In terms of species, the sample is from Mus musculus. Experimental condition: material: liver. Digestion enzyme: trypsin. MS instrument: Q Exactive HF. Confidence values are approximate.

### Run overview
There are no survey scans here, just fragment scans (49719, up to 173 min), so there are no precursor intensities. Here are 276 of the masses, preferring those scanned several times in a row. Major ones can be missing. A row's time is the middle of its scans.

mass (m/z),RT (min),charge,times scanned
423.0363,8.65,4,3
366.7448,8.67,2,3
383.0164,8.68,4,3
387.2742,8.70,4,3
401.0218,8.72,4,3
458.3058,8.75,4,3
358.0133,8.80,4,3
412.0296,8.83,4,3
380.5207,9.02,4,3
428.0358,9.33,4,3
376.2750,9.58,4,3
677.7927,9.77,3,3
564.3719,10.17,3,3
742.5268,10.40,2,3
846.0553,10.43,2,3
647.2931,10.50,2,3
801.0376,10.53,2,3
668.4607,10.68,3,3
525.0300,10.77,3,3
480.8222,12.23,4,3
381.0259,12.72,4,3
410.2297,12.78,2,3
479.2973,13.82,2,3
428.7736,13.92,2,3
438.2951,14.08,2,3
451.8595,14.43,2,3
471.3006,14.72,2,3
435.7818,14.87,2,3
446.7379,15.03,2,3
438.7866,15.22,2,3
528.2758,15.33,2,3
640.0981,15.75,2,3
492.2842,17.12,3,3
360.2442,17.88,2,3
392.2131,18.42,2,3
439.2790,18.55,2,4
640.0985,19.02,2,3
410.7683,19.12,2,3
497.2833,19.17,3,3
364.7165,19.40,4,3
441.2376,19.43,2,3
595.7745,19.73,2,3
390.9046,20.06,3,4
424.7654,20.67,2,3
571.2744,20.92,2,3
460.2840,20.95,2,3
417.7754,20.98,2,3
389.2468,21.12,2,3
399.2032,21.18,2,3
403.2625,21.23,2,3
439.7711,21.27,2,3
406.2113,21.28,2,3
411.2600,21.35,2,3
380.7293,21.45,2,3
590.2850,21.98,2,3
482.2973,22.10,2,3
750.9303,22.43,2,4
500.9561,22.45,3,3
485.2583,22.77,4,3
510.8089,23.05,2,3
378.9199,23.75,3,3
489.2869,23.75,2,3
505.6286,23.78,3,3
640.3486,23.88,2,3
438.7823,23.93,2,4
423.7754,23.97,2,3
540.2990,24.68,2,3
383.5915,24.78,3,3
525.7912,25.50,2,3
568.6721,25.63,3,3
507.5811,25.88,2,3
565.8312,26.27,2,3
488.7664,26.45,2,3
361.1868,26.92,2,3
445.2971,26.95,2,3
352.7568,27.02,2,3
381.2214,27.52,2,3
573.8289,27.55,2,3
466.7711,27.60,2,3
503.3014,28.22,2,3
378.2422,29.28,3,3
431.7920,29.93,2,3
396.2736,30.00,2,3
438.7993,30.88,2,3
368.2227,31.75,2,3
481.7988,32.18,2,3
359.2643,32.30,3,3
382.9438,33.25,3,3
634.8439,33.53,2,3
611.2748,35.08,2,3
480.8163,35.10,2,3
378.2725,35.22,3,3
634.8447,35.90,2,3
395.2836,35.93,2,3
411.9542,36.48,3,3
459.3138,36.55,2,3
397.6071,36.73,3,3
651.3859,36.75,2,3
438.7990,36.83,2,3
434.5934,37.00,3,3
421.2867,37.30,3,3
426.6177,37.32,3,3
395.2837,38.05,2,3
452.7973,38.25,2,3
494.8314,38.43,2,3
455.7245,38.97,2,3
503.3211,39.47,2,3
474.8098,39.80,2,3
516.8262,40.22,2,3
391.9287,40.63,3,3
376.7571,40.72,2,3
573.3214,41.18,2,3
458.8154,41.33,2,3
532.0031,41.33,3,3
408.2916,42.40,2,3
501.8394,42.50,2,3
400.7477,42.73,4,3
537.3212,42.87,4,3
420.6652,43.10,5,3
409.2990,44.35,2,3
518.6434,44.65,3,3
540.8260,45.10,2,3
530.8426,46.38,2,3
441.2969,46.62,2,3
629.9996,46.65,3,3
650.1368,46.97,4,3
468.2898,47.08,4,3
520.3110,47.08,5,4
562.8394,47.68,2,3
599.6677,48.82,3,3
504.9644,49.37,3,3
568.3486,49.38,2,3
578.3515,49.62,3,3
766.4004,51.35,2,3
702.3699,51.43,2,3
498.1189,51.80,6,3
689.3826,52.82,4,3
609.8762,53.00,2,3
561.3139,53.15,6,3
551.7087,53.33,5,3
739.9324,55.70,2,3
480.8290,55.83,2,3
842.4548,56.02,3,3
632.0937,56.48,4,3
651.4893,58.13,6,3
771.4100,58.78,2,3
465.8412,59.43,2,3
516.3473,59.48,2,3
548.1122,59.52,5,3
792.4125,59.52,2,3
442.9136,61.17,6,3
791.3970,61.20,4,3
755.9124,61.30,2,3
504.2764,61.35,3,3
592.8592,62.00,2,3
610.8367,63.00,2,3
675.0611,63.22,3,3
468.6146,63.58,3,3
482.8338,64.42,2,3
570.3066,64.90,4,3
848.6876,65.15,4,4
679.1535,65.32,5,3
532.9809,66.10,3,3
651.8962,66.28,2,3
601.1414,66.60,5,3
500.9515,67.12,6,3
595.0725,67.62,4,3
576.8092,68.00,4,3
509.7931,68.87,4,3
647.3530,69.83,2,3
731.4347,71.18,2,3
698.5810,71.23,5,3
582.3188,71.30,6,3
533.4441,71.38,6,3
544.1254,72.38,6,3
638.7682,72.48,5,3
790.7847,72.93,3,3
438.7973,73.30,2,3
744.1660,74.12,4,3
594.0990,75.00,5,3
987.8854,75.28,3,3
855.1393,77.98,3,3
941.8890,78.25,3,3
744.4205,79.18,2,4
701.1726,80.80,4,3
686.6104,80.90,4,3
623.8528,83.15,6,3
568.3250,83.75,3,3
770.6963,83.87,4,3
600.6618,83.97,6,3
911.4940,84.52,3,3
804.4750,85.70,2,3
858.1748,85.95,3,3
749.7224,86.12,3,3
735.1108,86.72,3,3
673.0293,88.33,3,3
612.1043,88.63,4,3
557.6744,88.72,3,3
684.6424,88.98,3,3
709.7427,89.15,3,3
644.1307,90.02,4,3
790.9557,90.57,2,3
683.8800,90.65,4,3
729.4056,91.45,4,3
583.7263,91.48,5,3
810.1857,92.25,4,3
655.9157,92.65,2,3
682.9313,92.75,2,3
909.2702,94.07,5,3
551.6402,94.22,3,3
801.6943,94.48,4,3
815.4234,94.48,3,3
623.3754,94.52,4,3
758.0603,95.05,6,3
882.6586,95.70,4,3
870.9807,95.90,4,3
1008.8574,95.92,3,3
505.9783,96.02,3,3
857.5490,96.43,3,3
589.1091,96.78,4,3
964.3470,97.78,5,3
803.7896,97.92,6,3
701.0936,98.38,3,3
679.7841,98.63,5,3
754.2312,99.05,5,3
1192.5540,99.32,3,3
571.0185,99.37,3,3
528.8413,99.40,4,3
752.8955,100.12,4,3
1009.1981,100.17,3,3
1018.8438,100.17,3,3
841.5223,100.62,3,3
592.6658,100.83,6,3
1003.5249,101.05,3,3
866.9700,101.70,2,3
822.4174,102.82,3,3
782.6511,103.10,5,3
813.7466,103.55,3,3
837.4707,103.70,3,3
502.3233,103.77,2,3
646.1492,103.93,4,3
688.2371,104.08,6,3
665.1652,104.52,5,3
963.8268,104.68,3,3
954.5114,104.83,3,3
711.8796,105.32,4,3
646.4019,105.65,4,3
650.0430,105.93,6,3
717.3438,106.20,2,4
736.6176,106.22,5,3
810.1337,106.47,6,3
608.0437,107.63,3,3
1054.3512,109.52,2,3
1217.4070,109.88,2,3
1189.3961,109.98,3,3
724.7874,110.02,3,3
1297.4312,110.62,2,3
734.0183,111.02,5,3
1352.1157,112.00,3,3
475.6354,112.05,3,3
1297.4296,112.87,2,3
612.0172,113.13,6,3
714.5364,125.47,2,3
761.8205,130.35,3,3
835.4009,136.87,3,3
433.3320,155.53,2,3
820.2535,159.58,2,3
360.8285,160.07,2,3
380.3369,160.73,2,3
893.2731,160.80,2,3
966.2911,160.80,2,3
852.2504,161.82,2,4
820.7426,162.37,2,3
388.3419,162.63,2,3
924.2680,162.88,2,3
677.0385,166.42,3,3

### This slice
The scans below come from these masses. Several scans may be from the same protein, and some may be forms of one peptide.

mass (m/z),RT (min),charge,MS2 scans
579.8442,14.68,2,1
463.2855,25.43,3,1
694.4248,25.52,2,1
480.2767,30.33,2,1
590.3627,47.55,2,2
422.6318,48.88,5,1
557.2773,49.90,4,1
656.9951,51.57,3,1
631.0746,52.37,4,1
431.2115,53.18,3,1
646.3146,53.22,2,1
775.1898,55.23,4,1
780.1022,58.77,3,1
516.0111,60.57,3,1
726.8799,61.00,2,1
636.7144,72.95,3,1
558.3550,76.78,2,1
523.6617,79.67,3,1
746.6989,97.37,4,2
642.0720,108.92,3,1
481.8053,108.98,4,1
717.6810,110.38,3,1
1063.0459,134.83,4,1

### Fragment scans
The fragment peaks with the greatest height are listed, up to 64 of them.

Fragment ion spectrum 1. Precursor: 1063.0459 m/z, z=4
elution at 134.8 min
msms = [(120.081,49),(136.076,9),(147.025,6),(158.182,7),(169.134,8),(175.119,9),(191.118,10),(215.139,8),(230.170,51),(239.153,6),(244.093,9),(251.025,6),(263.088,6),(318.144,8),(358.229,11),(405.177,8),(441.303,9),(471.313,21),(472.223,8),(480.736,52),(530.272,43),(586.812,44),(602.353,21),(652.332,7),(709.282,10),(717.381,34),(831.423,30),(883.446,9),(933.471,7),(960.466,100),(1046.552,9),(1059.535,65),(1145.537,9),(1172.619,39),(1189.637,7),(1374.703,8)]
Ions assigned: 175.119 (y1 +R); 1145.537 (y10); 933.471 (y14²⁺); 1046.552 (y16²⁺ +IL); 358.229 (b1 +[TMT6plex]-Q); 471.313 (b2 +L); 602.353 (b3 +M); 717.381 (b4 +D); 831.423 (b5 +N); 960.466 (b6 +E); 1059.535 (b7 +V); 1172.619 (b8 +L); 1374.703 (b10 +MA); 215.139 (int(TI)); 244.093 (int(NE)); 263.088 (int(MM)); 120.081 (immonium F); 136.076 (immonium Y); 230.170 (intact tag)
Best hit: [TMT6plex]-QLMDNEVLMAFTSYATIILTK[TMT6plex]MMFMSSATAFQR
Confidence: 90%

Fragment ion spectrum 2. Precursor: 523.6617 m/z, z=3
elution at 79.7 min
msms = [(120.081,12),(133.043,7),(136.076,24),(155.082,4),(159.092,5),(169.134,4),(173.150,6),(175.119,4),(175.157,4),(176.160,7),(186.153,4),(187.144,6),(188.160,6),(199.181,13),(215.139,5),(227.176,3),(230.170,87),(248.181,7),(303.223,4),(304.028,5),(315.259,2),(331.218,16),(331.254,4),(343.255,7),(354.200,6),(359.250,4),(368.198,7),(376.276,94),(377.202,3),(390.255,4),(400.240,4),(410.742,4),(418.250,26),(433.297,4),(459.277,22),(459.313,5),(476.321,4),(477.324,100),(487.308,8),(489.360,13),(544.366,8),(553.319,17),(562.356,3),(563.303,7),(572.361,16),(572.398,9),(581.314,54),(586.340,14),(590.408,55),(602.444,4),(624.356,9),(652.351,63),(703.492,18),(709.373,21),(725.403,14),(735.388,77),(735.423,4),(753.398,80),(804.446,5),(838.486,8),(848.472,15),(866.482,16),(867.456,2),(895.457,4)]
Ions assigned: 376.276 (y1 +K[TMT6plex]); 477.324 (y2 +T); 590.408 (y3 +L); 703.492 (y4 +I); 459.313 (y6²⁺ +TI); 331.218 (b1 +[TMT6plex]-T); 418.250 (b2 +S); 581.314 (b3 +Y); 652.351 (b4 +A); 753.398 (b5 +T); 866.482 (b6 +I); 359.250 (y1-NH3); 572.398 (y3-H2O); 400.240 (b2-H2O); 563.303 (b3-H2O); 735.388 (b5-H2O); 848.472 (b6-H2O); 303.223 (a1); 390.255 (a2); 553.319 (a3); 624.356 (a4); 725.403 (a5); 838.486 (a6); 187.144 (int(TI-CO)); 199.181 (int(II-CO)); 215.139 (int(TI)); 227.176 (int(II)); 136.076 (immonium Y); 230.170 (intact tag)
Best hit: [TMT6plex]-TSYATIILTK[TMT6plex]
Confidence: 99%

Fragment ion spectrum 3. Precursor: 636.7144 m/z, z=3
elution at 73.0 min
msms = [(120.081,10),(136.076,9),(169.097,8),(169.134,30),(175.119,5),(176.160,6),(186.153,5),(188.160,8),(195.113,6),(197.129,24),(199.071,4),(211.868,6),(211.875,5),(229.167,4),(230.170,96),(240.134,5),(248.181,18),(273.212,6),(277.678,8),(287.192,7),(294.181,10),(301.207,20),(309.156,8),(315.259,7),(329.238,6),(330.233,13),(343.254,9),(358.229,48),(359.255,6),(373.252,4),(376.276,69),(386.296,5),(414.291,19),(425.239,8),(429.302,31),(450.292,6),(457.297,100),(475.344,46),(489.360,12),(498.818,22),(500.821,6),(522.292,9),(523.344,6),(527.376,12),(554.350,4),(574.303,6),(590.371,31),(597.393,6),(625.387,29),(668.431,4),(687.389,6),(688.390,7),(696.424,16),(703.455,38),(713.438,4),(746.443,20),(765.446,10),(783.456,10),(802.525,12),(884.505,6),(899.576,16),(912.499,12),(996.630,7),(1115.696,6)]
Ions assigned: 376.276 (y1 +K[TMT6plex]); 475.344 (y2 +V); 590.371 (y3 +D); 703.455 (y4 +L); 802.525 (y5 +V); 899.576 (y6 +P); 450.292 (y6²⁺); 996.630 (y7 +P); 498.818 (y7²⁺); 287.192 (b1 +[TMT6plex]-G); 358.229 (b2 +A); 457.297 (b3 +V); 554.350 (b4 +P); 625.387 (b5 +A); 696.424 (b6 +A); 783.456 (b7 +S); 912.499 (b8 +E); 765.446 (b7-H2O); 330.233 (a2); 429.302 (a3); 597.393 (a5); 668.431 (a6); 884.505 (a8); 169.097 (int(PA)); 169.134 (int(VP-CO)); 195.113 (int(PP)); 197.129 (int(VP)); 240.134 (int(PAA)); 294.181 (int(PPV)); 425.239 (int(PVLD)); 522.292 (int(PPVLD)); 230.170 (intact tag)
Best hit: [TMT6plex]-GAVPAASEPPVLDVK[TMT6plex]
Confidence: 99%

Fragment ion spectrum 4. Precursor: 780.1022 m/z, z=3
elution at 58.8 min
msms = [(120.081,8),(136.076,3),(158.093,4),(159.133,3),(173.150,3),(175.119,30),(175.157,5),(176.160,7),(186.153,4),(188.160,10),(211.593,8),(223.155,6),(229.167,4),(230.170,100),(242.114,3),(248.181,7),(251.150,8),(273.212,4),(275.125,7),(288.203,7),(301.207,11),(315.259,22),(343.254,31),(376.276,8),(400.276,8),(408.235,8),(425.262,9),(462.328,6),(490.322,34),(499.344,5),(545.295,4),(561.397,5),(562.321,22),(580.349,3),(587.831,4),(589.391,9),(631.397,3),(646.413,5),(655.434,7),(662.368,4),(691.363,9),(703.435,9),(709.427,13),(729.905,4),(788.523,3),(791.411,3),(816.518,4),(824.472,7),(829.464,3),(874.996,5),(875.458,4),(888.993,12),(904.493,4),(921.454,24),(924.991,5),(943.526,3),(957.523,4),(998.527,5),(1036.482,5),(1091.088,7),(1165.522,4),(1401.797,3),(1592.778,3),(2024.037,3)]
Ions assigned: 175.119 (y1 +R); 288.203 (y2 +L); 425.262 (y3 +H); 562.321 (y4 +H); 691.363 (y5 +E); 921.454 (y7 +TE); 1036.482 (y8 +D); 1165.522 (y9 +E); 875.458 (y13²⁺); 924.991 (y14²⁺ +V); 998.527 (y15²⁺ +F); 343.254 (b1 +[TMT6plex]-I); 490.322 (b2 +F); 589.391 (b3 +V); 646.413 (b4 +G); 703.435 (b5 +G); 816.518 (b6 +I); 709.427 (b9²⁺ +K[TMT6plex]ED); 824.472 (b11²⁺ +TE); 888.993 (b12²⁺ +E); 957.523 (b13²⁺ +H); 158.093 (y1-NH3); 408.235 (y3-NH3); 545.295 (y4-NH3); 315.259 (a1); 462.328 (a2); 561.397 (a3); 788.523 (a6); 223.155 (int(HL-CO)); 251.150 (int(HL)); 275.125 (int(HH)); 120.081 (immonium F); 230.170 (intact tag)
Best hit: [TMT6plex]-IFVGGIK[TMT6plex]EDTEEHHLR
Confidence: 50%
Lower-ranked matches: [TMT6plex]-LFVGGIK[TMT6plex]EDTEEHHLR - 50%
The I/L forms fit the peaks equally well.

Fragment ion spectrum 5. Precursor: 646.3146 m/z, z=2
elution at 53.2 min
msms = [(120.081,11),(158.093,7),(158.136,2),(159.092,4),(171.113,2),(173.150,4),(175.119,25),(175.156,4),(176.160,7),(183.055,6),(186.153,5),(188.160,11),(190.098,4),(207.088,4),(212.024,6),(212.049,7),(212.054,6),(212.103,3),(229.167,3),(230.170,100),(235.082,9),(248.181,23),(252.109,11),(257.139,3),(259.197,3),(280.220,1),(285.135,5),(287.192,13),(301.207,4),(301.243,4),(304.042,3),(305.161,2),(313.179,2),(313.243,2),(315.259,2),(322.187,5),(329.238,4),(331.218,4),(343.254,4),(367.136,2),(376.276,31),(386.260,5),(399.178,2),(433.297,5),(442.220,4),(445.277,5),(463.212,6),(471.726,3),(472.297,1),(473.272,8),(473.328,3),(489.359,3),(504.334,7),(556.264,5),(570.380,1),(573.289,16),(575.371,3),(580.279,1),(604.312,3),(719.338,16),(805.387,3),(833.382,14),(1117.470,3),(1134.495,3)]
Ions assigned: 175.119 (y1 +R); 322.187 (y2 +F); 573.289 (y4 +NH); 287.192 (b1 +[TMT6plex]-G); 473.272 (b2 +W); 604.312 (b3 +M); 719.338 (b4 +D); 833.382 (b5 +N); 158.093 (y1-NH3); 305.161 (y2-NH3); 442.220 (y3-NH3); 556.264 (y4-NH3); 259.197 (a1); 445.277 (a2); 805.387 (a5); 367.136 (int(DNH)); 399.178 (int(NHF)); 120.081 (immonium F); 159.092 (immonium W); 230.170 (intact tag)
Best hit: [TMT6plex]-GWMDNHFR
Confidence: 99%

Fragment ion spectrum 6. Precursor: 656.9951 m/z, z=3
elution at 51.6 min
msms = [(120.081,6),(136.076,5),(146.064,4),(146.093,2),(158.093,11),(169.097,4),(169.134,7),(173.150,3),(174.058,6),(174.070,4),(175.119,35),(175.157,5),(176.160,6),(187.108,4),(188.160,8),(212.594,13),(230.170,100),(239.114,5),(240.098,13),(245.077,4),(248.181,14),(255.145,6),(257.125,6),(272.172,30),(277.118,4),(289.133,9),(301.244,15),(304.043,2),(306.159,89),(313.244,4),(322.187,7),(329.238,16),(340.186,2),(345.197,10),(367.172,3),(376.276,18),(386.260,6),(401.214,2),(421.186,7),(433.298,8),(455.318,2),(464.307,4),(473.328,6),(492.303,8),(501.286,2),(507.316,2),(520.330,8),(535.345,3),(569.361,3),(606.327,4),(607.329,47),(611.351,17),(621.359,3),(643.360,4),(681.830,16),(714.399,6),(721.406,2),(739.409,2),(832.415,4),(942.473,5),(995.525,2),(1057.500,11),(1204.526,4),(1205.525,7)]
Ions assigned: 175.119 (y1 +R); 306.159 (y2 +M); 421.186 (y3 +D); 681.830 (y9²⁺); 329.238 (b1 +[TMT6plex]-V); 492.303 (b2 +Y); 607.329 (b3 +D); 832.415 (b10²⁺); 158.093 (y1-NH3); 289.133 (y2-NH3); 301.244 (a1); 464.307 (a2); 569.361 (int(PK[TMT6plex]N)); 942.473 (int(PK[TMT6plex]NEED)); 136.076 (immonium Y); 230.170 (intact tag)
Best hit: [TMT6plex]-VYDPK[TMT6plex]NEEDDMR
Confidence: 99%

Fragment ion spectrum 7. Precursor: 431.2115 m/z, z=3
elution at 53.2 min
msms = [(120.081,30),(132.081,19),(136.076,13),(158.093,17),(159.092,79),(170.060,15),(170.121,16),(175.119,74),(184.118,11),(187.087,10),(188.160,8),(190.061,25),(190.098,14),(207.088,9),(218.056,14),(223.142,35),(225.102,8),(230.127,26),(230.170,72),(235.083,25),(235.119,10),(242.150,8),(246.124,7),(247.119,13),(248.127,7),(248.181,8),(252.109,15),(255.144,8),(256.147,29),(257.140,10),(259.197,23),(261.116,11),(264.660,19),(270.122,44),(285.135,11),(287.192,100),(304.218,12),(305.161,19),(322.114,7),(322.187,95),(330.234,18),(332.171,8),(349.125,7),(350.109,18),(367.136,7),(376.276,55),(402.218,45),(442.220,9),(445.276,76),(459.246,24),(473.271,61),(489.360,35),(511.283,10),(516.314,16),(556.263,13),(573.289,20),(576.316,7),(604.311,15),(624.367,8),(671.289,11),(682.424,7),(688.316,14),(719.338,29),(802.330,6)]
Same neutral mass as scan 5, at another charge and at about the same time. Shared peaks include that scan's b1, b2, b3, b4, y1, y2 and y4.
Ions assigned: 175.119 (y1 +R); 322.187 (y2 +F); 459.246 (y3 +H); 230.127 (y3²⁺); 573.289 (y4 +N); 688.316 (y5 +D); 287.192 (b1 +[TMT6plex]-G); 473.271 (b2 +W); 604.311 (b3 +M); 719.338 (b4 +D); 158.093 (y1-NH3); 305.161 (y2-NH3); 442.220 (y3-NH3); 556.263 (y4-NH3); 671.289 (y5-NH3); 802.330 (y6-NH3); 259.197 (a1); 445.276 (a2); 576.316 (a3); 252.109 (int(NH)); 257.140 (int(HF-CO)); 285.135 (int(HF)); 367.136 (int(DNH)); 120.081 (immonium F); 159.092 (immonium W); 230.170 (intact tag)
Best hit: [TMT6plex]-GWMDNHFR
Confidence: 99%

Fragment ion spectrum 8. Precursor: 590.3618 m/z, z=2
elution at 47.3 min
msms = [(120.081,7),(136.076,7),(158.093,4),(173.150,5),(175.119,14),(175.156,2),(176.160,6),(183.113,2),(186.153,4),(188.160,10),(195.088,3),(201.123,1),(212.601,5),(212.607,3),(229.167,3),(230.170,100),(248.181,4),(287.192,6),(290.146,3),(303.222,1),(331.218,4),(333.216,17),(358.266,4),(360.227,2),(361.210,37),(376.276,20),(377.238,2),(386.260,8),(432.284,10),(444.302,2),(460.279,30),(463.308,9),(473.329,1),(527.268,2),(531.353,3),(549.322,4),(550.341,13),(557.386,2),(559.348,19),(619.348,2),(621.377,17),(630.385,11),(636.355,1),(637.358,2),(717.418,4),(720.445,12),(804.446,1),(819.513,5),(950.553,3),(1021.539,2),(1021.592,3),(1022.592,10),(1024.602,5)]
Ions assigned: 376.276 (y1 +K[TMT6plex]); 463.308 (y2 +S); 550.341 (y3 +S); 621.377 (y4 +A); 720.445 (y5 +V); 819.513 (y6 +V); 361.210 (b1 +[TMT6plex]-M); 460.279 (b2 +V); 559.348 (b3 +V); 630.385 (b4 +A); 717.418 (b5 +S); 804.446 (b6 +S); 358.266 (y1-H2O); 333.216 (a1); 432.284 (a2); 531.353 (a3); 230.170 (intact tag)
Best hit: [TMT6plex]-MVVASSK[TMT6plex]
Confidence: 99%

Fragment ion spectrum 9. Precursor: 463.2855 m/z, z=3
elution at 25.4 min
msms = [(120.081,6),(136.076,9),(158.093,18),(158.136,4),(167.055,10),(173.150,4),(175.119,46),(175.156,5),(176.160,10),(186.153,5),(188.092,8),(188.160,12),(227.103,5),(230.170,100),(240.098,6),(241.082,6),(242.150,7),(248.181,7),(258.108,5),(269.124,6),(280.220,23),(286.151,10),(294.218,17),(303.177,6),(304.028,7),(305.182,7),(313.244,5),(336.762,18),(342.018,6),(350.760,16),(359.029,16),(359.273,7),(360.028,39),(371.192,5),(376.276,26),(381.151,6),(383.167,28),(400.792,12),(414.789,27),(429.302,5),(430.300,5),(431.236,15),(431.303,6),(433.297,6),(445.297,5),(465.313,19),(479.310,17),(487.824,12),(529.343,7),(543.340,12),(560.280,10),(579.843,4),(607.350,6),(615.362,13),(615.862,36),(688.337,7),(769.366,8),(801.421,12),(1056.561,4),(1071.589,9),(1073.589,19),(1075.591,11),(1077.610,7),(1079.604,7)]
Ions assigned: 175.119 (y1 +R); 303.177 (y2 +Q); 431.236 (y3 +Q); 560.280 (y4 +E); 688.337 (y5 +Q); 801.421 (y6 +L); 294.218 (b1²⁺ +[TMT6plex]-K[TMT6plex]); 350.760 (b2²⁺ +L); 414.789 (b3²⁺ +Q); 479.310 (b4²⁺ +E); 543.340 (b5²⁺ +Q); 158.093 (y1-NH3); 286.151 (y2-NH3); 371.192 (int(LQE)); 230.170 (intact tag)
Best hit: [TMT6plex]-K[TMT6plex]LQEQQR
Confidence: 99%

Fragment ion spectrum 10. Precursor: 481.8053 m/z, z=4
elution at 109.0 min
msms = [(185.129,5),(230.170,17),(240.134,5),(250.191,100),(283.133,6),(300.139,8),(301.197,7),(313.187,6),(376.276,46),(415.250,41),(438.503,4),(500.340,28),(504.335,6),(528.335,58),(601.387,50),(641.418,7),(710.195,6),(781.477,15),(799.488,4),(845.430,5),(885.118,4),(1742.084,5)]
Ions assigned: 376.276 (y1 +K[TMT6plex]); 504.335 (y2 +Q); 601.387 (y3 +P); 301.197 (y3²⁺); 415.250 (b2 +[TMT6plex]-AN); 528.335 (b3 +L); 641.418 (b4 +I); 799.488 (b6 +AS); 781.477 (b6-H2O); 500.340 (a3); 185.129 (int(IA)); 313.187 (int(LAQ)); 230.170 (intact tag)
Best hit: [TMT6plex]-ANLIASVLAQIPQK[TMT6plex]
Confidence: 99%

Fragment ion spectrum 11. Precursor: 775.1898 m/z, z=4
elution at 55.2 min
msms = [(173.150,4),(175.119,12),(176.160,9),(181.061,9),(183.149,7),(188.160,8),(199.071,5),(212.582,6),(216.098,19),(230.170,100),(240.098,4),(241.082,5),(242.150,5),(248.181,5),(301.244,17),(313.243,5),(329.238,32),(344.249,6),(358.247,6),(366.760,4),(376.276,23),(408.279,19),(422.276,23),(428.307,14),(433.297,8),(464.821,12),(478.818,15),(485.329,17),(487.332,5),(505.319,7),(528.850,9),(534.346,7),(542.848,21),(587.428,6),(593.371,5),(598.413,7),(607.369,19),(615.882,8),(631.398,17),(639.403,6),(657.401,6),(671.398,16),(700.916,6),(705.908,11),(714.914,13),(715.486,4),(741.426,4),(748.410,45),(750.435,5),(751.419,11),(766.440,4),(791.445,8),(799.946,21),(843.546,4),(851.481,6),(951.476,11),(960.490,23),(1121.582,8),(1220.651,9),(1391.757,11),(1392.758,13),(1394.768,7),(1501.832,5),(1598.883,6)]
Ions assigned: 175.119 (y1 +R); 748.410 (y6); 960.490 (y8 +PD); 1501.832 (y11 +PSK[TMT6plex]); 751.419 (y11²⁺); 1598.883 (y12 +P); 799.946 (y12²⁺); 587.428 (b1 +[TMT6plex]-K[TMT6plex]); 715.486 (b2 +Q); 358.247 (b2²⁺); 843.546 (b3 +Q); 422.276 (b3²⁺); 478.818 (b4²⁺ +L); 542.848 (b5²⁺ +Q); 607.369 (b6²⁺ +E); 671.398 (b7²⁺ +Q); 714.914 (b8²⁺ +S); 750.435 (b9²⁺ +A); 705.908 (b8-H2O²⁺); 741.426 (b9-H2O²⁺); 639.403 (int(PPSK[TMT6plex])); 851.481 (int(PPSK[TMT6plex]PD)); 230.170 (intact tag)
Best hit: [TMT6plex]-K[TMT6plex]QQLQEQSAPPSK[TMT6plex]PDGQLQFR
Confidence: 99%

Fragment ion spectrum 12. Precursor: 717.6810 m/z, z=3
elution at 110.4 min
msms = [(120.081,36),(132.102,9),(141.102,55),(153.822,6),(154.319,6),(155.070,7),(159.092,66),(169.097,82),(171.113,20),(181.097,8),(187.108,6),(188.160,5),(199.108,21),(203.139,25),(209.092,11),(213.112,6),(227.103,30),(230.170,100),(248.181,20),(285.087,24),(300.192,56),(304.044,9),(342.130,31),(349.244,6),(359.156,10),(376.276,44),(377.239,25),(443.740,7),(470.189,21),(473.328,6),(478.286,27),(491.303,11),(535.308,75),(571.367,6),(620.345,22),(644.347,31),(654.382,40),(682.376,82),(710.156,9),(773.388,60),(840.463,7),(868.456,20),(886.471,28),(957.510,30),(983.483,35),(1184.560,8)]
Ions assigned: 132.102 (y1 +I); 203.139 (y2 +A); 300.192 (y3 +P); 377.239 (b1 +[TMT6plex]-F); 478.286 (b2 +T); 535.308 (b3 +G); 682.376 (b4 +F); 868.456 (b5 +W); 983.483 (b6 +D); 1184.560 (b8 +SN); 349.244 (a1); 654.382 (a4); 840.463 (a5); 342.130 (int(PED)); 470.189 (int(PEDQ)); 120.081 (immonium F); 159.092 (immonium W); 230.170 (intact tag)
Best hit: [TMT6plex]-FTGFWDSNPEDQPTPAI
Confidence: 99%

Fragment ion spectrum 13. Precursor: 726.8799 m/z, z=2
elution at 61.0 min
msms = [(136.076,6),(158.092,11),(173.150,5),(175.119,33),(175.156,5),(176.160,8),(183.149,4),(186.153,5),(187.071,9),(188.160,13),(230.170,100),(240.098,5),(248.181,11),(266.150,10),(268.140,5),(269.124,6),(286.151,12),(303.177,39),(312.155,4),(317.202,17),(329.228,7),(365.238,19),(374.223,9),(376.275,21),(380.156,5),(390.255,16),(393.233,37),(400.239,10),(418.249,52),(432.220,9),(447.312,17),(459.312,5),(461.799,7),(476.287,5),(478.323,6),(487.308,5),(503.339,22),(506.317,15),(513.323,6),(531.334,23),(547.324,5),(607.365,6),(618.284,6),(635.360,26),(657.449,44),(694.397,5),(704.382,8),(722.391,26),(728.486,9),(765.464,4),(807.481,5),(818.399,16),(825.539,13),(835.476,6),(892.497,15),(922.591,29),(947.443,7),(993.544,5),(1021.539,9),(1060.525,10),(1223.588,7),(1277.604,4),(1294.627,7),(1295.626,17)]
Ions assigned: 175.119 (y1 +R); 303.177 (y2 +Q); 432.220 (y3 +E); 618.284 (y5 +GE); 818.399 (y7 +SL); 947.443 (y8 +E); 1060.525 (y9 +L); 393.233 (b1 +[TMT6plex]-Y); 506.317 (b2 +L); 635.360 (b3 +E); 722.391 (b4 +S); 835.476 (b5 +L); 892.497 (b6 +G); 1021.539 (b7 +E); 158.092 (y1-NH3); 286.151 (y2-NH3); 704.382 (b4-H2O); 365.238 (a1); 478.323 (a2); 607.365 (a3); 694.397 (a4); 807.481 (a5); 993.544 (a7); 136.076 (immonium Y); 230.170 (intact tag)
Best hit: [TMT6plex]-YLESLGEEQR
Confidence: 99%

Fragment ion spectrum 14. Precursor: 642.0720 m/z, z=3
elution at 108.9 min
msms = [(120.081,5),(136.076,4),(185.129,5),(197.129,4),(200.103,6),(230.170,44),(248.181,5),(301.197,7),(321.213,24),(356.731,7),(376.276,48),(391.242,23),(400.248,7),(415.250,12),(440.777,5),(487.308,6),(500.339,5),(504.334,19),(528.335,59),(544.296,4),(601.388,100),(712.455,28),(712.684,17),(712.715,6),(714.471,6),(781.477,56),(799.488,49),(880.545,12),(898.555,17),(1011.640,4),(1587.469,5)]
Same neutral mass as scan 10, in a different charge state and at about the same time. Recurring here: that scan's b2, b3, b6, y1, y2, y3 and y3²⁺.
Ions assigned: 376.276 (y1 +K[TMT6plex]); 504.334 (y2 +Q); 601.388 (y3 +P); 301.197 (y3²⁺); 714.471 (y4 +I); 415.250 (b2 +[TMT6plex]-AN); 528.335 (b3 +L); 712.455 (b5 +IA); 799.488 (b6 +S); 898.555 (b7 +V); 1011.640 (b8 +L); 487.308 (y2-NH3); 781.477 (b6-H2O); 880.545 (b7-H2O); 500.339 (a3); 185.129 (int(IA)); 200.103 (int(AQ)); 230.170 (intact tag)
Best hit: [TMT6plex]-ANLIASVLAQIPQK[TMT6plex]
Confidence: 99%

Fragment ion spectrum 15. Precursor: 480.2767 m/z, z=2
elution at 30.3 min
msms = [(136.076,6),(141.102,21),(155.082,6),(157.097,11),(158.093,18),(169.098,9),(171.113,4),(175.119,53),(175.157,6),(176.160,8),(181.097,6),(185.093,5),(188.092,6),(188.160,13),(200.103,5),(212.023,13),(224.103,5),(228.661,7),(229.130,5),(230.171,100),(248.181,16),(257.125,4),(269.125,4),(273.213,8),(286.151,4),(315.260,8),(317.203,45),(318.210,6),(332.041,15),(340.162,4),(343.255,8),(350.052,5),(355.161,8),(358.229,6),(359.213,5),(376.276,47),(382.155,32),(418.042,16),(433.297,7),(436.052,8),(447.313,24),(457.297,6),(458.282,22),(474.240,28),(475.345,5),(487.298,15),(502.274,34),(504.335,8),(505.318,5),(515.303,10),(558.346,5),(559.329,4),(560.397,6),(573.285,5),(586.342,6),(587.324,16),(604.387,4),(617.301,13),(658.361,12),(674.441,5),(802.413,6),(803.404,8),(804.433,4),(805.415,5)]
Ions assigned: 175.119 (y1 +R); 502.274 (y5); 617.301 (y6 +N[Deamidated]); 343.255 (b1 +[TMT6plex]-L); 458.282 (b2 +N[Deamidated]); 515.303 (b3 +G); 586.342 (b4 +A); 158.093 (y1-NH3); 229.130 (y2-NH3); 315.260 (a1); 558.346 (a4); 257.125 (int(GAQ)); 230.171 (intact tag)
Best hit: [TMT6plex]-LN[Deamidated]GAQAR
Confidence: 55%
Lower-ranked matches: [TMT6plex]-LDAQGAR - 40%
The fragments do not clearly separate these candidates.

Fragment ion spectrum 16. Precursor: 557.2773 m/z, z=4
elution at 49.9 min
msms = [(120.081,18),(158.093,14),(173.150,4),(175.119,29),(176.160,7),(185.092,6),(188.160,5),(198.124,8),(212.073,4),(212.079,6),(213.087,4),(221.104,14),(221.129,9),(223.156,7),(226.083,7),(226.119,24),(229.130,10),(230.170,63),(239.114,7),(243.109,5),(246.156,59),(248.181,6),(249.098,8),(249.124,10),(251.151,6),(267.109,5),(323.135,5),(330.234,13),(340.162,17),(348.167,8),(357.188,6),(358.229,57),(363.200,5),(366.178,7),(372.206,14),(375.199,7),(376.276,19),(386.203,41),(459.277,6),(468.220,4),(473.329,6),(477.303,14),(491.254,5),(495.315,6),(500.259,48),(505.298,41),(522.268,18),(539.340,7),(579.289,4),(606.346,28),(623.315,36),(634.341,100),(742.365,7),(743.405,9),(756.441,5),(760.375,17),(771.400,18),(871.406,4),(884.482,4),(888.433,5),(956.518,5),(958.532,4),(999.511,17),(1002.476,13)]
Ions assigned: 175.119 (y1 +R); 246.156 (y2 +A); 375.199 (y3 +E); 522.268 (y4 +F); 623.315 (y5 +T); 760.375 (y6 +H); 888.433 (y7 +Q); 1002.476 (y8 +N); 358.229 (b1 +[TMT6plex]-Q); 505.298 (b2 +F); 634.341 (b3 +E); 771.400 (b4 +H); 386.203 (b4²⁺); 884.482 (b5 +L); 999.511 (b6 +D); 500.259 (b6²⁺); 158.093 (y1-NH3); 229.130 (y2-NH3); 357.188 (y3-H2O); 742.365 (y6-H2O); 871.406 (y7-NH3); 491.254 (b6-H2O²⁺); 330.234 (a1); 477.303 (a2); 606.346 (a3); 743.405 (a4); 185.092 (int(DP-CO)); 198.124 (int(PQ-CO)); 213.087 (int(DP)); 221.104 (int(HT-H2O)); 221.129 (int(TF-CO)); 223.156 (int(HL-CO)); 226.119 (int(PQ)); 239.114 (int(HT)); 243.109 (int(QN)); 249.098 (int(EH-H2O)); 249.124 (int(TF)); 251.151 (int(HL)); 267.109 (int(EH)); 340.162 (int(PQN)); 366.178 (int(HLD)); 468.220 (int(PQNQ)); 120.081 (immonium F); 230.170 (intact tag)
Best hit: [TMT6plex]-QFEHLDPQNQHTFEAR
Confidence: 99%

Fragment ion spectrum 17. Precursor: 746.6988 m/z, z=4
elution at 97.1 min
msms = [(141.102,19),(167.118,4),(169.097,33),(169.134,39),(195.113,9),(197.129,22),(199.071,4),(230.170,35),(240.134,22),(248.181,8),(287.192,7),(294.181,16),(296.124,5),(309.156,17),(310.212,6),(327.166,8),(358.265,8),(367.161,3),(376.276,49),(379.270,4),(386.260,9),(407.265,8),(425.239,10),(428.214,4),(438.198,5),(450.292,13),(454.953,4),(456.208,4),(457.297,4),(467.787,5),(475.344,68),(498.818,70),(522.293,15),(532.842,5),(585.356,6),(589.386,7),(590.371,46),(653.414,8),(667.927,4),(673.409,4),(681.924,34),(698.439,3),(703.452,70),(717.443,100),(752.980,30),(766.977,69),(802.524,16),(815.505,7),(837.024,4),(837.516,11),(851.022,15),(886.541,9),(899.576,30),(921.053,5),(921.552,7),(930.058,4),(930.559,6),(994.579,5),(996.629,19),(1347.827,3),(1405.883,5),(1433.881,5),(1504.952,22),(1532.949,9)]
Relative to scan 3, the neutral mass is about 1075.64 Da heavier. Shared peaks include that scan's y2, y3, y4, y5, y6, y6²⁺, y7 and y7²⁺. Moved by the same mass: that scan's b2 to 1433.881 (b13 here), b3 to 1532.949 (b14 here).
Ions assigned: 376.276 (y1 +K[TMT6plex]); 475.344 (y2 +V); 590.371 (y3 +D); 703.452 (y4 +L); 802.524 (y5 +V); 899.576 (y6 +P); 450.292 (y6²⁺); 996.629 (y7 +P); 498.818 (y7²⁺); 287.192 (b1 +[TMT6plex]-G); 386.260 (b2 +V); 457.297 (b3 +A); 585.356 (b5 +GA); 698.439 (b6 +L); 532.842 (b9²⁺ +RPL); 589.386 (b10²⁺ +L); 653.414 (b11²⁺ +Q); 681.924 (b12²⁺ +G); 1433.881 (b13 +A); 717.443 (b13²⁺); 1532.949 (b14 +V); 766.977 (b14²⁺); 815.505 (b15²⁺ +P); 851.022 (b16²⁺ +A); 886.541 (b17²⁺ +A); 930.058 (b18²⁺ +S); 994.579 (b19²⁺ +E); 837.516 (b7-NH3); 467.787 (b8-NH3²⁺); 673.409 (b12-NH3²⁺); 921.053 (b18-H2O²⁺); 921.552 (b18-NH3²⁺); 358.265 (a2); 1405.883 (a13); 1504.952 (a14); 141.102 (int(PA-CO)); 167.118 (int(PP-CO)); 169.097 (int(PA)); 169.134 (int(VP-CO)); 195.113 (int(PP)); 197.129 (int(VP)); 240.134 (int(PAA)); 294.181 (int(PPV)); 310.212 (int(PVL)); 327.166 (int(PAAS)); 407.265 (int(PPVL)); 425.239 (int(PVLD)); 456.208 (int(PAASE)); 522.293 (int(PPVLD)); 230.170 (intact tag); 930.559 (b18²⁺+i)
Best hit: [TMT6plex]-GVAGALRPLLQGAVPAASEPPVLDVK[TMT6plex]
Confidence: 99%

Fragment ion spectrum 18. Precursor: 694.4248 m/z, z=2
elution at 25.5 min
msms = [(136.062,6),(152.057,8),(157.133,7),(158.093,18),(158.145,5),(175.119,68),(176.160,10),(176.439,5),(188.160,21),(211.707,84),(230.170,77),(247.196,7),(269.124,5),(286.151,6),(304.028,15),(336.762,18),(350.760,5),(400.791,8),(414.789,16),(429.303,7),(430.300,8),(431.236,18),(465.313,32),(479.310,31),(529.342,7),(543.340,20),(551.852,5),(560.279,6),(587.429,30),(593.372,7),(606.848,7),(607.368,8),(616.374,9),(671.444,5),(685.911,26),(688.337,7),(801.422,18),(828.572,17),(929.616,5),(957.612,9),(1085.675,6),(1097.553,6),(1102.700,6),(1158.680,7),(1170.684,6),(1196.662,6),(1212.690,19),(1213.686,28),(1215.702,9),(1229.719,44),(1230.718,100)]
The same neutral mass as scan 9, at another charge and at about the same time. The peaks in common include scan 9's b4²⁺, b5²⁺, y1, y3, y4, y5 and y6.
Ions assigned: 175.119 (y1 +R); 431.236 (y3 +QQ); 560.279 (y4 +E); 688.337 (y5 +Q); 801.422 (y6 +L); 587.429 (b1 +[TMT6plex]-K[TMT6plex]); 828.572 (b3 +LQ); 957.612 (b4 +E); 479.310 (b4²⁺); 1085.675 (b5 +Q); 543.340 (b5²⁺); 607.368 (b6²⁺ +Q); 158.093 (y1-NH3); 286.151 (y2-NH3); 929.616 (a4); 685.911 (parent-NH3²⁺); 230.170 (intact tag)
Best hit: [TMT6plex]-K[TMT6plex]LQEQQR
Confidence: 99%

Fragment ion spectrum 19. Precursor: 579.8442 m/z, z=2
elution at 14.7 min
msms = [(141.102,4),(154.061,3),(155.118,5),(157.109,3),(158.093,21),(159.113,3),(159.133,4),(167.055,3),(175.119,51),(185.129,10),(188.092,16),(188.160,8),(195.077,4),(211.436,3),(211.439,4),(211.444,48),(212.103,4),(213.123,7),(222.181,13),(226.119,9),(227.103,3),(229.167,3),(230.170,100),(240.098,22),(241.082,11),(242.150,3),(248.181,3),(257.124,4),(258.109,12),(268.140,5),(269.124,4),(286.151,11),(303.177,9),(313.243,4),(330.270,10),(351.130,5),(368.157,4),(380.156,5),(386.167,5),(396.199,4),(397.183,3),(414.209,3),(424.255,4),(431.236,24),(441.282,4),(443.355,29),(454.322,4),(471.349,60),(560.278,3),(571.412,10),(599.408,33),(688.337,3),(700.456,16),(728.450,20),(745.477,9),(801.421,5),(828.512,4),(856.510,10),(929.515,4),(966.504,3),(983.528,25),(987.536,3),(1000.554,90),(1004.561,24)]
Against scan 9, this peptide measures about 229.16 Da lighter. Shared peaks include that scan's y1, y2, y3, y4, y5 and y6.
Ions assigned: 175.119 (y1 +R); 303.177 (y2 +Q); 431.236 (y3 +Q); 560.278 (y4 +E); 688.337 (y5 +Q); 801.421 (y6 +L); 471.349 (b2 +K[TMT6plex]L); 599.408 (b3 +Q); 728.450 (b4 +E); 856.510 (b5 +Q); 157.109 (y1-H2O); 158.093 (y1-NH3); 286.151 (y2-NH3); 414.209 (y3-NH3); 454.322 (b2-NH3); 330.270 (a1); 443.355 (a2); 571.412 (a3); 700.456 (a4); 828.512 (a5); 368.157 (int(QEQ-H2O)); 386.167 (int(QEQ)); 230.170 (intact tag)
Best hit: K[TMT6plex]LQEQQR
Confidence: 85%
Lower-ranked matches: [TMT6plex]-KLQEQQR - 5%
The doubt is over which residue is modified.

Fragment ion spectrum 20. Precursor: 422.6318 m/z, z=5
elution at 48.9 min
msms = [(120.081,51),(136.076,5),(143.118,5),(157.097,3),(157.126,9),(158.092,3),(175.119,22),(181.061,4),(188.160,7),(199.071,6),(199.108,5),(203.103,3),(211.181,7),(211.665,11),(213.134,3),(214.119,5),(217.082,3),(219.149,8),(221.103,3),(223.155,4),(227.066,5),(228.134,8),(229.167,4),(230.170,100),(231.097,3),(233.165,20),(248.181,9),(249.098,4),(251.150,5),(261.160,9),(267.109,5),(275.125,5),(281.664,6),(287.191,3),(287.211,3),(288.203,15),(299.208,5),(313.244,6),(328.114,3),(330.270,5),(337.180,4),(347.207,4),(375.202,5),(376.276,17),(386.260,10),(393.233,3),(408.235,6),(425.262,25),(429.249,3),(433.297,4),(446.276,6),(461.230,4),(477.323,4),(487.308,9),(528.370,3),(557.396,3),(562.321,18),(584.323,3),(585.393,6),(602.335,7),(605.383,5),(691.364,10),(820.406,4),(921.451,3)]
Ions assigned: 175.119 (y1 +R); 288.203 (y2 +L); 425.262 (y3 +H); 213.134 (y3²⁺); 562.321 (y4 +H); 281.664 (y4²⁺); 691.364 (y5 +E); 820.406 (y6 +E); 921.451 (y7 +T); 461.230 (y7²⁺); 261.160 (b2 +IF); 158.092 (y1-NH3); 408.235 (y3-NH3); 337.180 (y5-H2O²⁺); 233.165 (a2); 214.119 (int(VGG)); 228.134 (int(GGI)); 528.370 (int(GIK[TMT6plex])); 584.323 (int(K[TMT6plex]ED-H2O)); 585.393 (int(GGIK[TMT6plex])); 602.335 (int(K[TMT6plex]ED)); 120.081 (immonium F); 230.170 (intact tag)
Best hit: IFVGGIK[TMT6plex]EDTEEHHLR
Confidence: 50%
Lower-ranked matches: LFVGGIK[TMT6plex]EDTEEHHLR - 50%
The I/L forms fit the peaks equally well.

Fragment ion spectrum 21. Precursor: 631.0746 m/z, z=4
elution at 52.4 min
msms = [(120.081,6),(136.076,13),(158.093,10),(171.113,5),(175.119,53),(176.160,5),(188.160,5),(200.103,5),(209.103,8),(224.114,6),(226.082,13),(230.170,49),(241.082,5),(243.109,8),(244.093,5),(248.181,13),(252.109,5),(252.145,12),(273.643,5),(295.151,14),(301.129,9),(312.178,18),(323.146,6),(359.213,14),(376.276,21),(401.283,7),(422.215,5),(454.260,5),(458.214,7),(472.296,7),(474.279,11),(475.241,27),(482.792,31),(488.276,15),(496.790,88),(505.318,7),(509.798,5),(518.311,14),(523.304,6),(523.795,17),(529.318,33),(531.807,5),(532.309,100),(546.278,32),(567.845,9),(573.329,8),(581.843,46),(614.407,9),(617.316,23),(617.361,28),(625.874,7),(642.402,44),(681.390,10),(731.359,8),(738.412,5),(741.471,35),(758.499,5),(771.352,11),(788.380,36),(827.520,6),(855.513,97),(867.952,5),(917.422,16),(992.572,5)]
Ions assigned: 175.119 (y1 +R); 312.178 (y2 +H); 475.241 (y3 +Y); 546.278 (y4 +A); 273.643 (y4²⁺); 617.316 (y5 +A); 731.359 (y6 +N); 788.380 (y7 +G); 917.422 (y8 +E); 359.213 (b1 +[TMT6plex]-E); 472.296 (b2 +L); 529.318 (b3 +G); 642.402 (b4 +L); 741.471 (b5 +V); 855.513 (b6 +N); 992.572 (b7 +H); 496.790 (b7²⁺); 532.309 (b8²⁺ +A); 581.843 (b9²⁺ +V); 617.361 (b10²⁺ +A); 681.390 (b11²⁺ +Q); 738.412 (b12²⁺ +N); 158.093 (y1-NH3); 295.151 (y2-NH3); 458.214 (y3-NH3); 771.352 (y7-NH3); 488.276 (b7-NH3²⁺); 523.304 (b8-H2O²⁺); 523.795 (b8-NH3²⁺); 573.329 (b9-NH3²⁺); 614.407 (a4); 827.520 (a6); 171.113 (int(LG)); 200.103 (int(AQ)); 209.103 (int(HA)); 224.114 (int(NH-CO)); 226.082 (int(NE-H2O)); 243.109 (int(QN)); 244.093 (int(NE)); 252.109 (int(NH)); 301.129 (int(YH)); 323.146 (int(NHA)); 422.215 (int(VNHA)); 136.076 (immonium Y); 230.170 (intact tag)
Best hit: [TMT6plex]-ELGLVNHAVAQNEEGNAAYHR
Confidence: 99%

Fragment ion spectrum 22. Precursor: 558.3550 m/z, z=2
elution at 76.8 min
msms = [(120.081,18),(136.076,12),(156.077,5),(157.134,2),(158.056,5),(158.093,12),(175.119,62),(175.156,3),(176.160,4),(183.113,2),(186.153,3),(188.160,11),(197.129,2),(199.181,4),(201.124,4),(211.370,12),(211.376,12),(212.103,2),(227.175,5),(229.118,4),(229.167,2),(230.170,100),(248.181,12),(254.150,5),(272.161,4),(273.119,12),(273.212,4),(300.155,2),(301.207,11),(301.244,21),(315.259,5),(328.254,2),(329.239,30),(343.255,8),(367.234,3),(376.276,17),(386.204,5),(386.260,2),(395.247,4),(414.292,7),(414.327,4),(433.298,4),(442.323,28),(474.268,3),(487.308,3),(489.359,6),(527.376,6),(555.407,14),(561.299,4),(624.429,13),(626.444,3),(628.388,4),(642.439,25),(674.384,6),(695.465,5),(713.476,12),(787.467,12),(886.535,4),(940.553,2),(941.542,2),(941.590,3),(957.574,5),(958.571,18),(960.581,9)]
Ions assigned: 175.119 (y1 +R); 474.268 (y4 +ALD); 561.299 (y5 +S); 674.384 (y6 +L); 787.467 (y7 +L); 329.239 (b1 +[TMT6plex]-V); 442.323 (b2 +L); 555.407 (b3 +L); 642.439 (b4 +S); 713.476 (b5 +A); 941.590 (b7 +LD); 158.093 (y1-NH3); 273.119 (y2-NH3); 386.204 (y3-NH3); 624.429 (b4-H2O); 695.465 (b5-H2O); 301.244 (a1); 414.327 (a2); 183.113 (int(LS-H2O)); 199.181 (int(LL-CO)); 201.124 (int(LS)); 227.175 (int(LL)); 229.118 (int(LD)); 254.150 (int(LSA-H2O)); 272.161 (int(LSA)); 300.155 (int(ALD)); 230.170 (intact tag)
Best hit: [TMT6plex]-VLLSALDR
Confidence: 99%

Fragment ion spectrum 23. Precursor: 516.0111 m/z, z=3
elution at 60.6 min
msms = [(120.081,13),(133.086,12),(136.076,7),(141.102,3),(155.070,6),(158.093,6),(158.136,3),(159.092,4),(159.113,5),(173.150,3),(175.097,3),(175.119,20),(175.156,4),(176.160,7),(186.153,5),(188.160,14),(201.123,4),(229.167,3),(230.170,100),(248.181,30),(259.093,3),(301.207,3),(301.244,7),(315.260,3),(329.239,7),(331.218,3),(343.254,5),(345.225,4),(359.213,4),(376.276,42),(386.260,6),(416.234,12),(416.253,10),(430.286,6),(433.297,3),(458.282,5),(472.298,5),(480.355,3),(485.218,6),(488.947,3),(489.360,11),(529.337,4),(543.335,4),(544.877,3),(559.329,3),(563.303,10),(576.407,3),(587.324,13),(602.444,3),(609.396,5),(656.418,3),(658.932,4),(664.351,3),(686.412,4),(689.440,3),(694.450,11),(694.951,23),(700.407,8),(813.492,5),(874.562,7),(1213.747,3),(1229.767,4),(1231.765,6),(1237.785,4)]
Ions assigned: 376.276 (y1 +K[TMT6plex]); 480.355 (y4²⁺ +IIK[TMT6plex]); 544.877 (y5²⁺ +E); 609.396 (y6²⁺ +E); 329.239 (b1 +[TMT6plex]-V); 458.282 (b2 +E); 587.324 (b3 +E); 700.407 (b4 +I); 813.492 (b5 +I); 301.244 (a1); 430.286 (a2); 559.329 (a3); 230.170 (intact tag)
Best hit: [TMT6plex]-VEEIIK[TMT6plex]K[TMT6plex]
Confidence: 90%
Lower-ranked matches: [TMT6plex]-LDELK[TMT6plex]LK[TMT6plex] - 10%
The fragments do not clearly separate these candidates.

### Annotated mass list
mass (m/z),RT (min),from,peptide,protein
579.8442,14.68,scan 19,K[TMT6plex]LQEQQR (site uncertain),Nucb1
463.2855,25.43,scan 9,[TMT6plex]-K[TMT6plex]LQEQQR,Nucb1
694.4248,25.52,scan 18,[TMT6plex]-K[TMT6plex]LQEQQR,Nucb1
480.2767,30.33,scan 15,[TMT6plex]-LN[Deamidated]GAQAR (uncertain),"Echdc2, if the peptide is right"
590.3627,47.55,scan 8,[TMT6plex]-MVVASSK[TMT6plex],Mthfd1 (or a close relative)
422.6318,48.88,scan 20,IFVGGIK[TMT6plex]EDTEEHHLR (I or L uncertain),Hnrnpa2b1 (or a close relative)
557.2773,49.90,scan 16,[TMT6plex]-QFEHLDPQNQHTFEAR,Nucb1
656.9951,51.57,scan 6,[TMT6plex]-VYDPK[TMT6plex]NEEDDMR,Nucb1
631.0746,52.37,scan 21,[TMT6plex]-ELGLVNHAVAQNEEGNAAYHR,Echdc2
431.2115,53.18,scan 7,[TMT6plex]-GWMDNHFR,Apoc3
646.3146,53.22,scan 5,[TMT6plex]-GWMDNHFR,Apoc3
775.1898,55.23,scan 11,[TMT6plex]-K[TMT6plex]QQLQEQSAPPSK[TMT6plex]PDGQLQFR,Nucb1
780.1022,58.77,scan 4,[TMT6plex]-IFVGGIK[TMT6plex]EDTEEHHLR (I or L uncertain),Hnrnpa2b1 (or a close relative)
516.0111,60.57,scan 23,[TMT6plex]-VEEIIK[TMT6plex]K[TMT6plex],Ppm1a (or a close relative)
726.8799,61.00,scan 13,[TMT6plex]-YLESLGEEQR,Nucb1
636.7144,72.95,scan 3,[TMT6plex]-GAVPAASEPPVLDVK[TMT6plex],Uqcrfs1
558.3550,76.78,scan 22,[TMT6plex]-VLLSALDR,Mthfd1
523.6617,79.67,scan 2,[TMT6plex]-TSYATIILTK[TMT6plex],Mgst1
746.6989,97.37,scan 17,[TMT6plex]-GVAGALRPLLQGAVPAASEPPVLDVK[TMT6plex],Uqcrfs1
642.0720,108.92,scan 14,[TMT6plex]-ANLIASVLAQIPQK[TMT6plex],Ugt2a3
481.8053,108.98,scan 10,[TMT6plex]-ANLIASVLAQIPQK[TMT6plex],Ugt2a3
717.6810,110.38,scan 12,[TMT6plex]-FTGFWDSNPEDQPTPAI,Apoc3
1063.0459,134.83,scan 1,[TMT6plex]-QLMDNEVLMAFTSYATIILTK[TMT6plex]MMFMSSATAFQR,Mgst1

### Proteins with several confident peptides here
- Scans 1 and 2: 2 peptides of Microsomal glutathione S-transferase 1 (Mgst1, Q91VS7). These scans cover residues 6-38 of its 155 residues.
- Scans 3 and 17: 2 peptides of Cytochrome b-c1 complex subunit Rieske, mitochondrial (Uqcrfs1, Q9CR68). These scans cover residues 21-46 of its 274 residues.
- Scans 5, 7 and 12: 2 peptides of Apolipoprotein C-III (Apoc3, P33622). These scans cover residues 61-68 and 81-97 of its 99 residues.
- Scans 6, 9, 11, 13, 16, 18 and 19: 5 peptides of Nucleobindin-1 (Nucb1, Q02819). These scans cover residues 136-151, 189-198, 204-210, 275-286 and 399-419 of its 459 residues.
- Scans 8 and 22: 2 peptides of C-1-tetrahydrofolate synthase, cytoplasmic (Mthfd1, Q922D8). These scans cover residues 355-362 and 589-595 of its 935 residues. 1 of the peptides could also come from a close relative.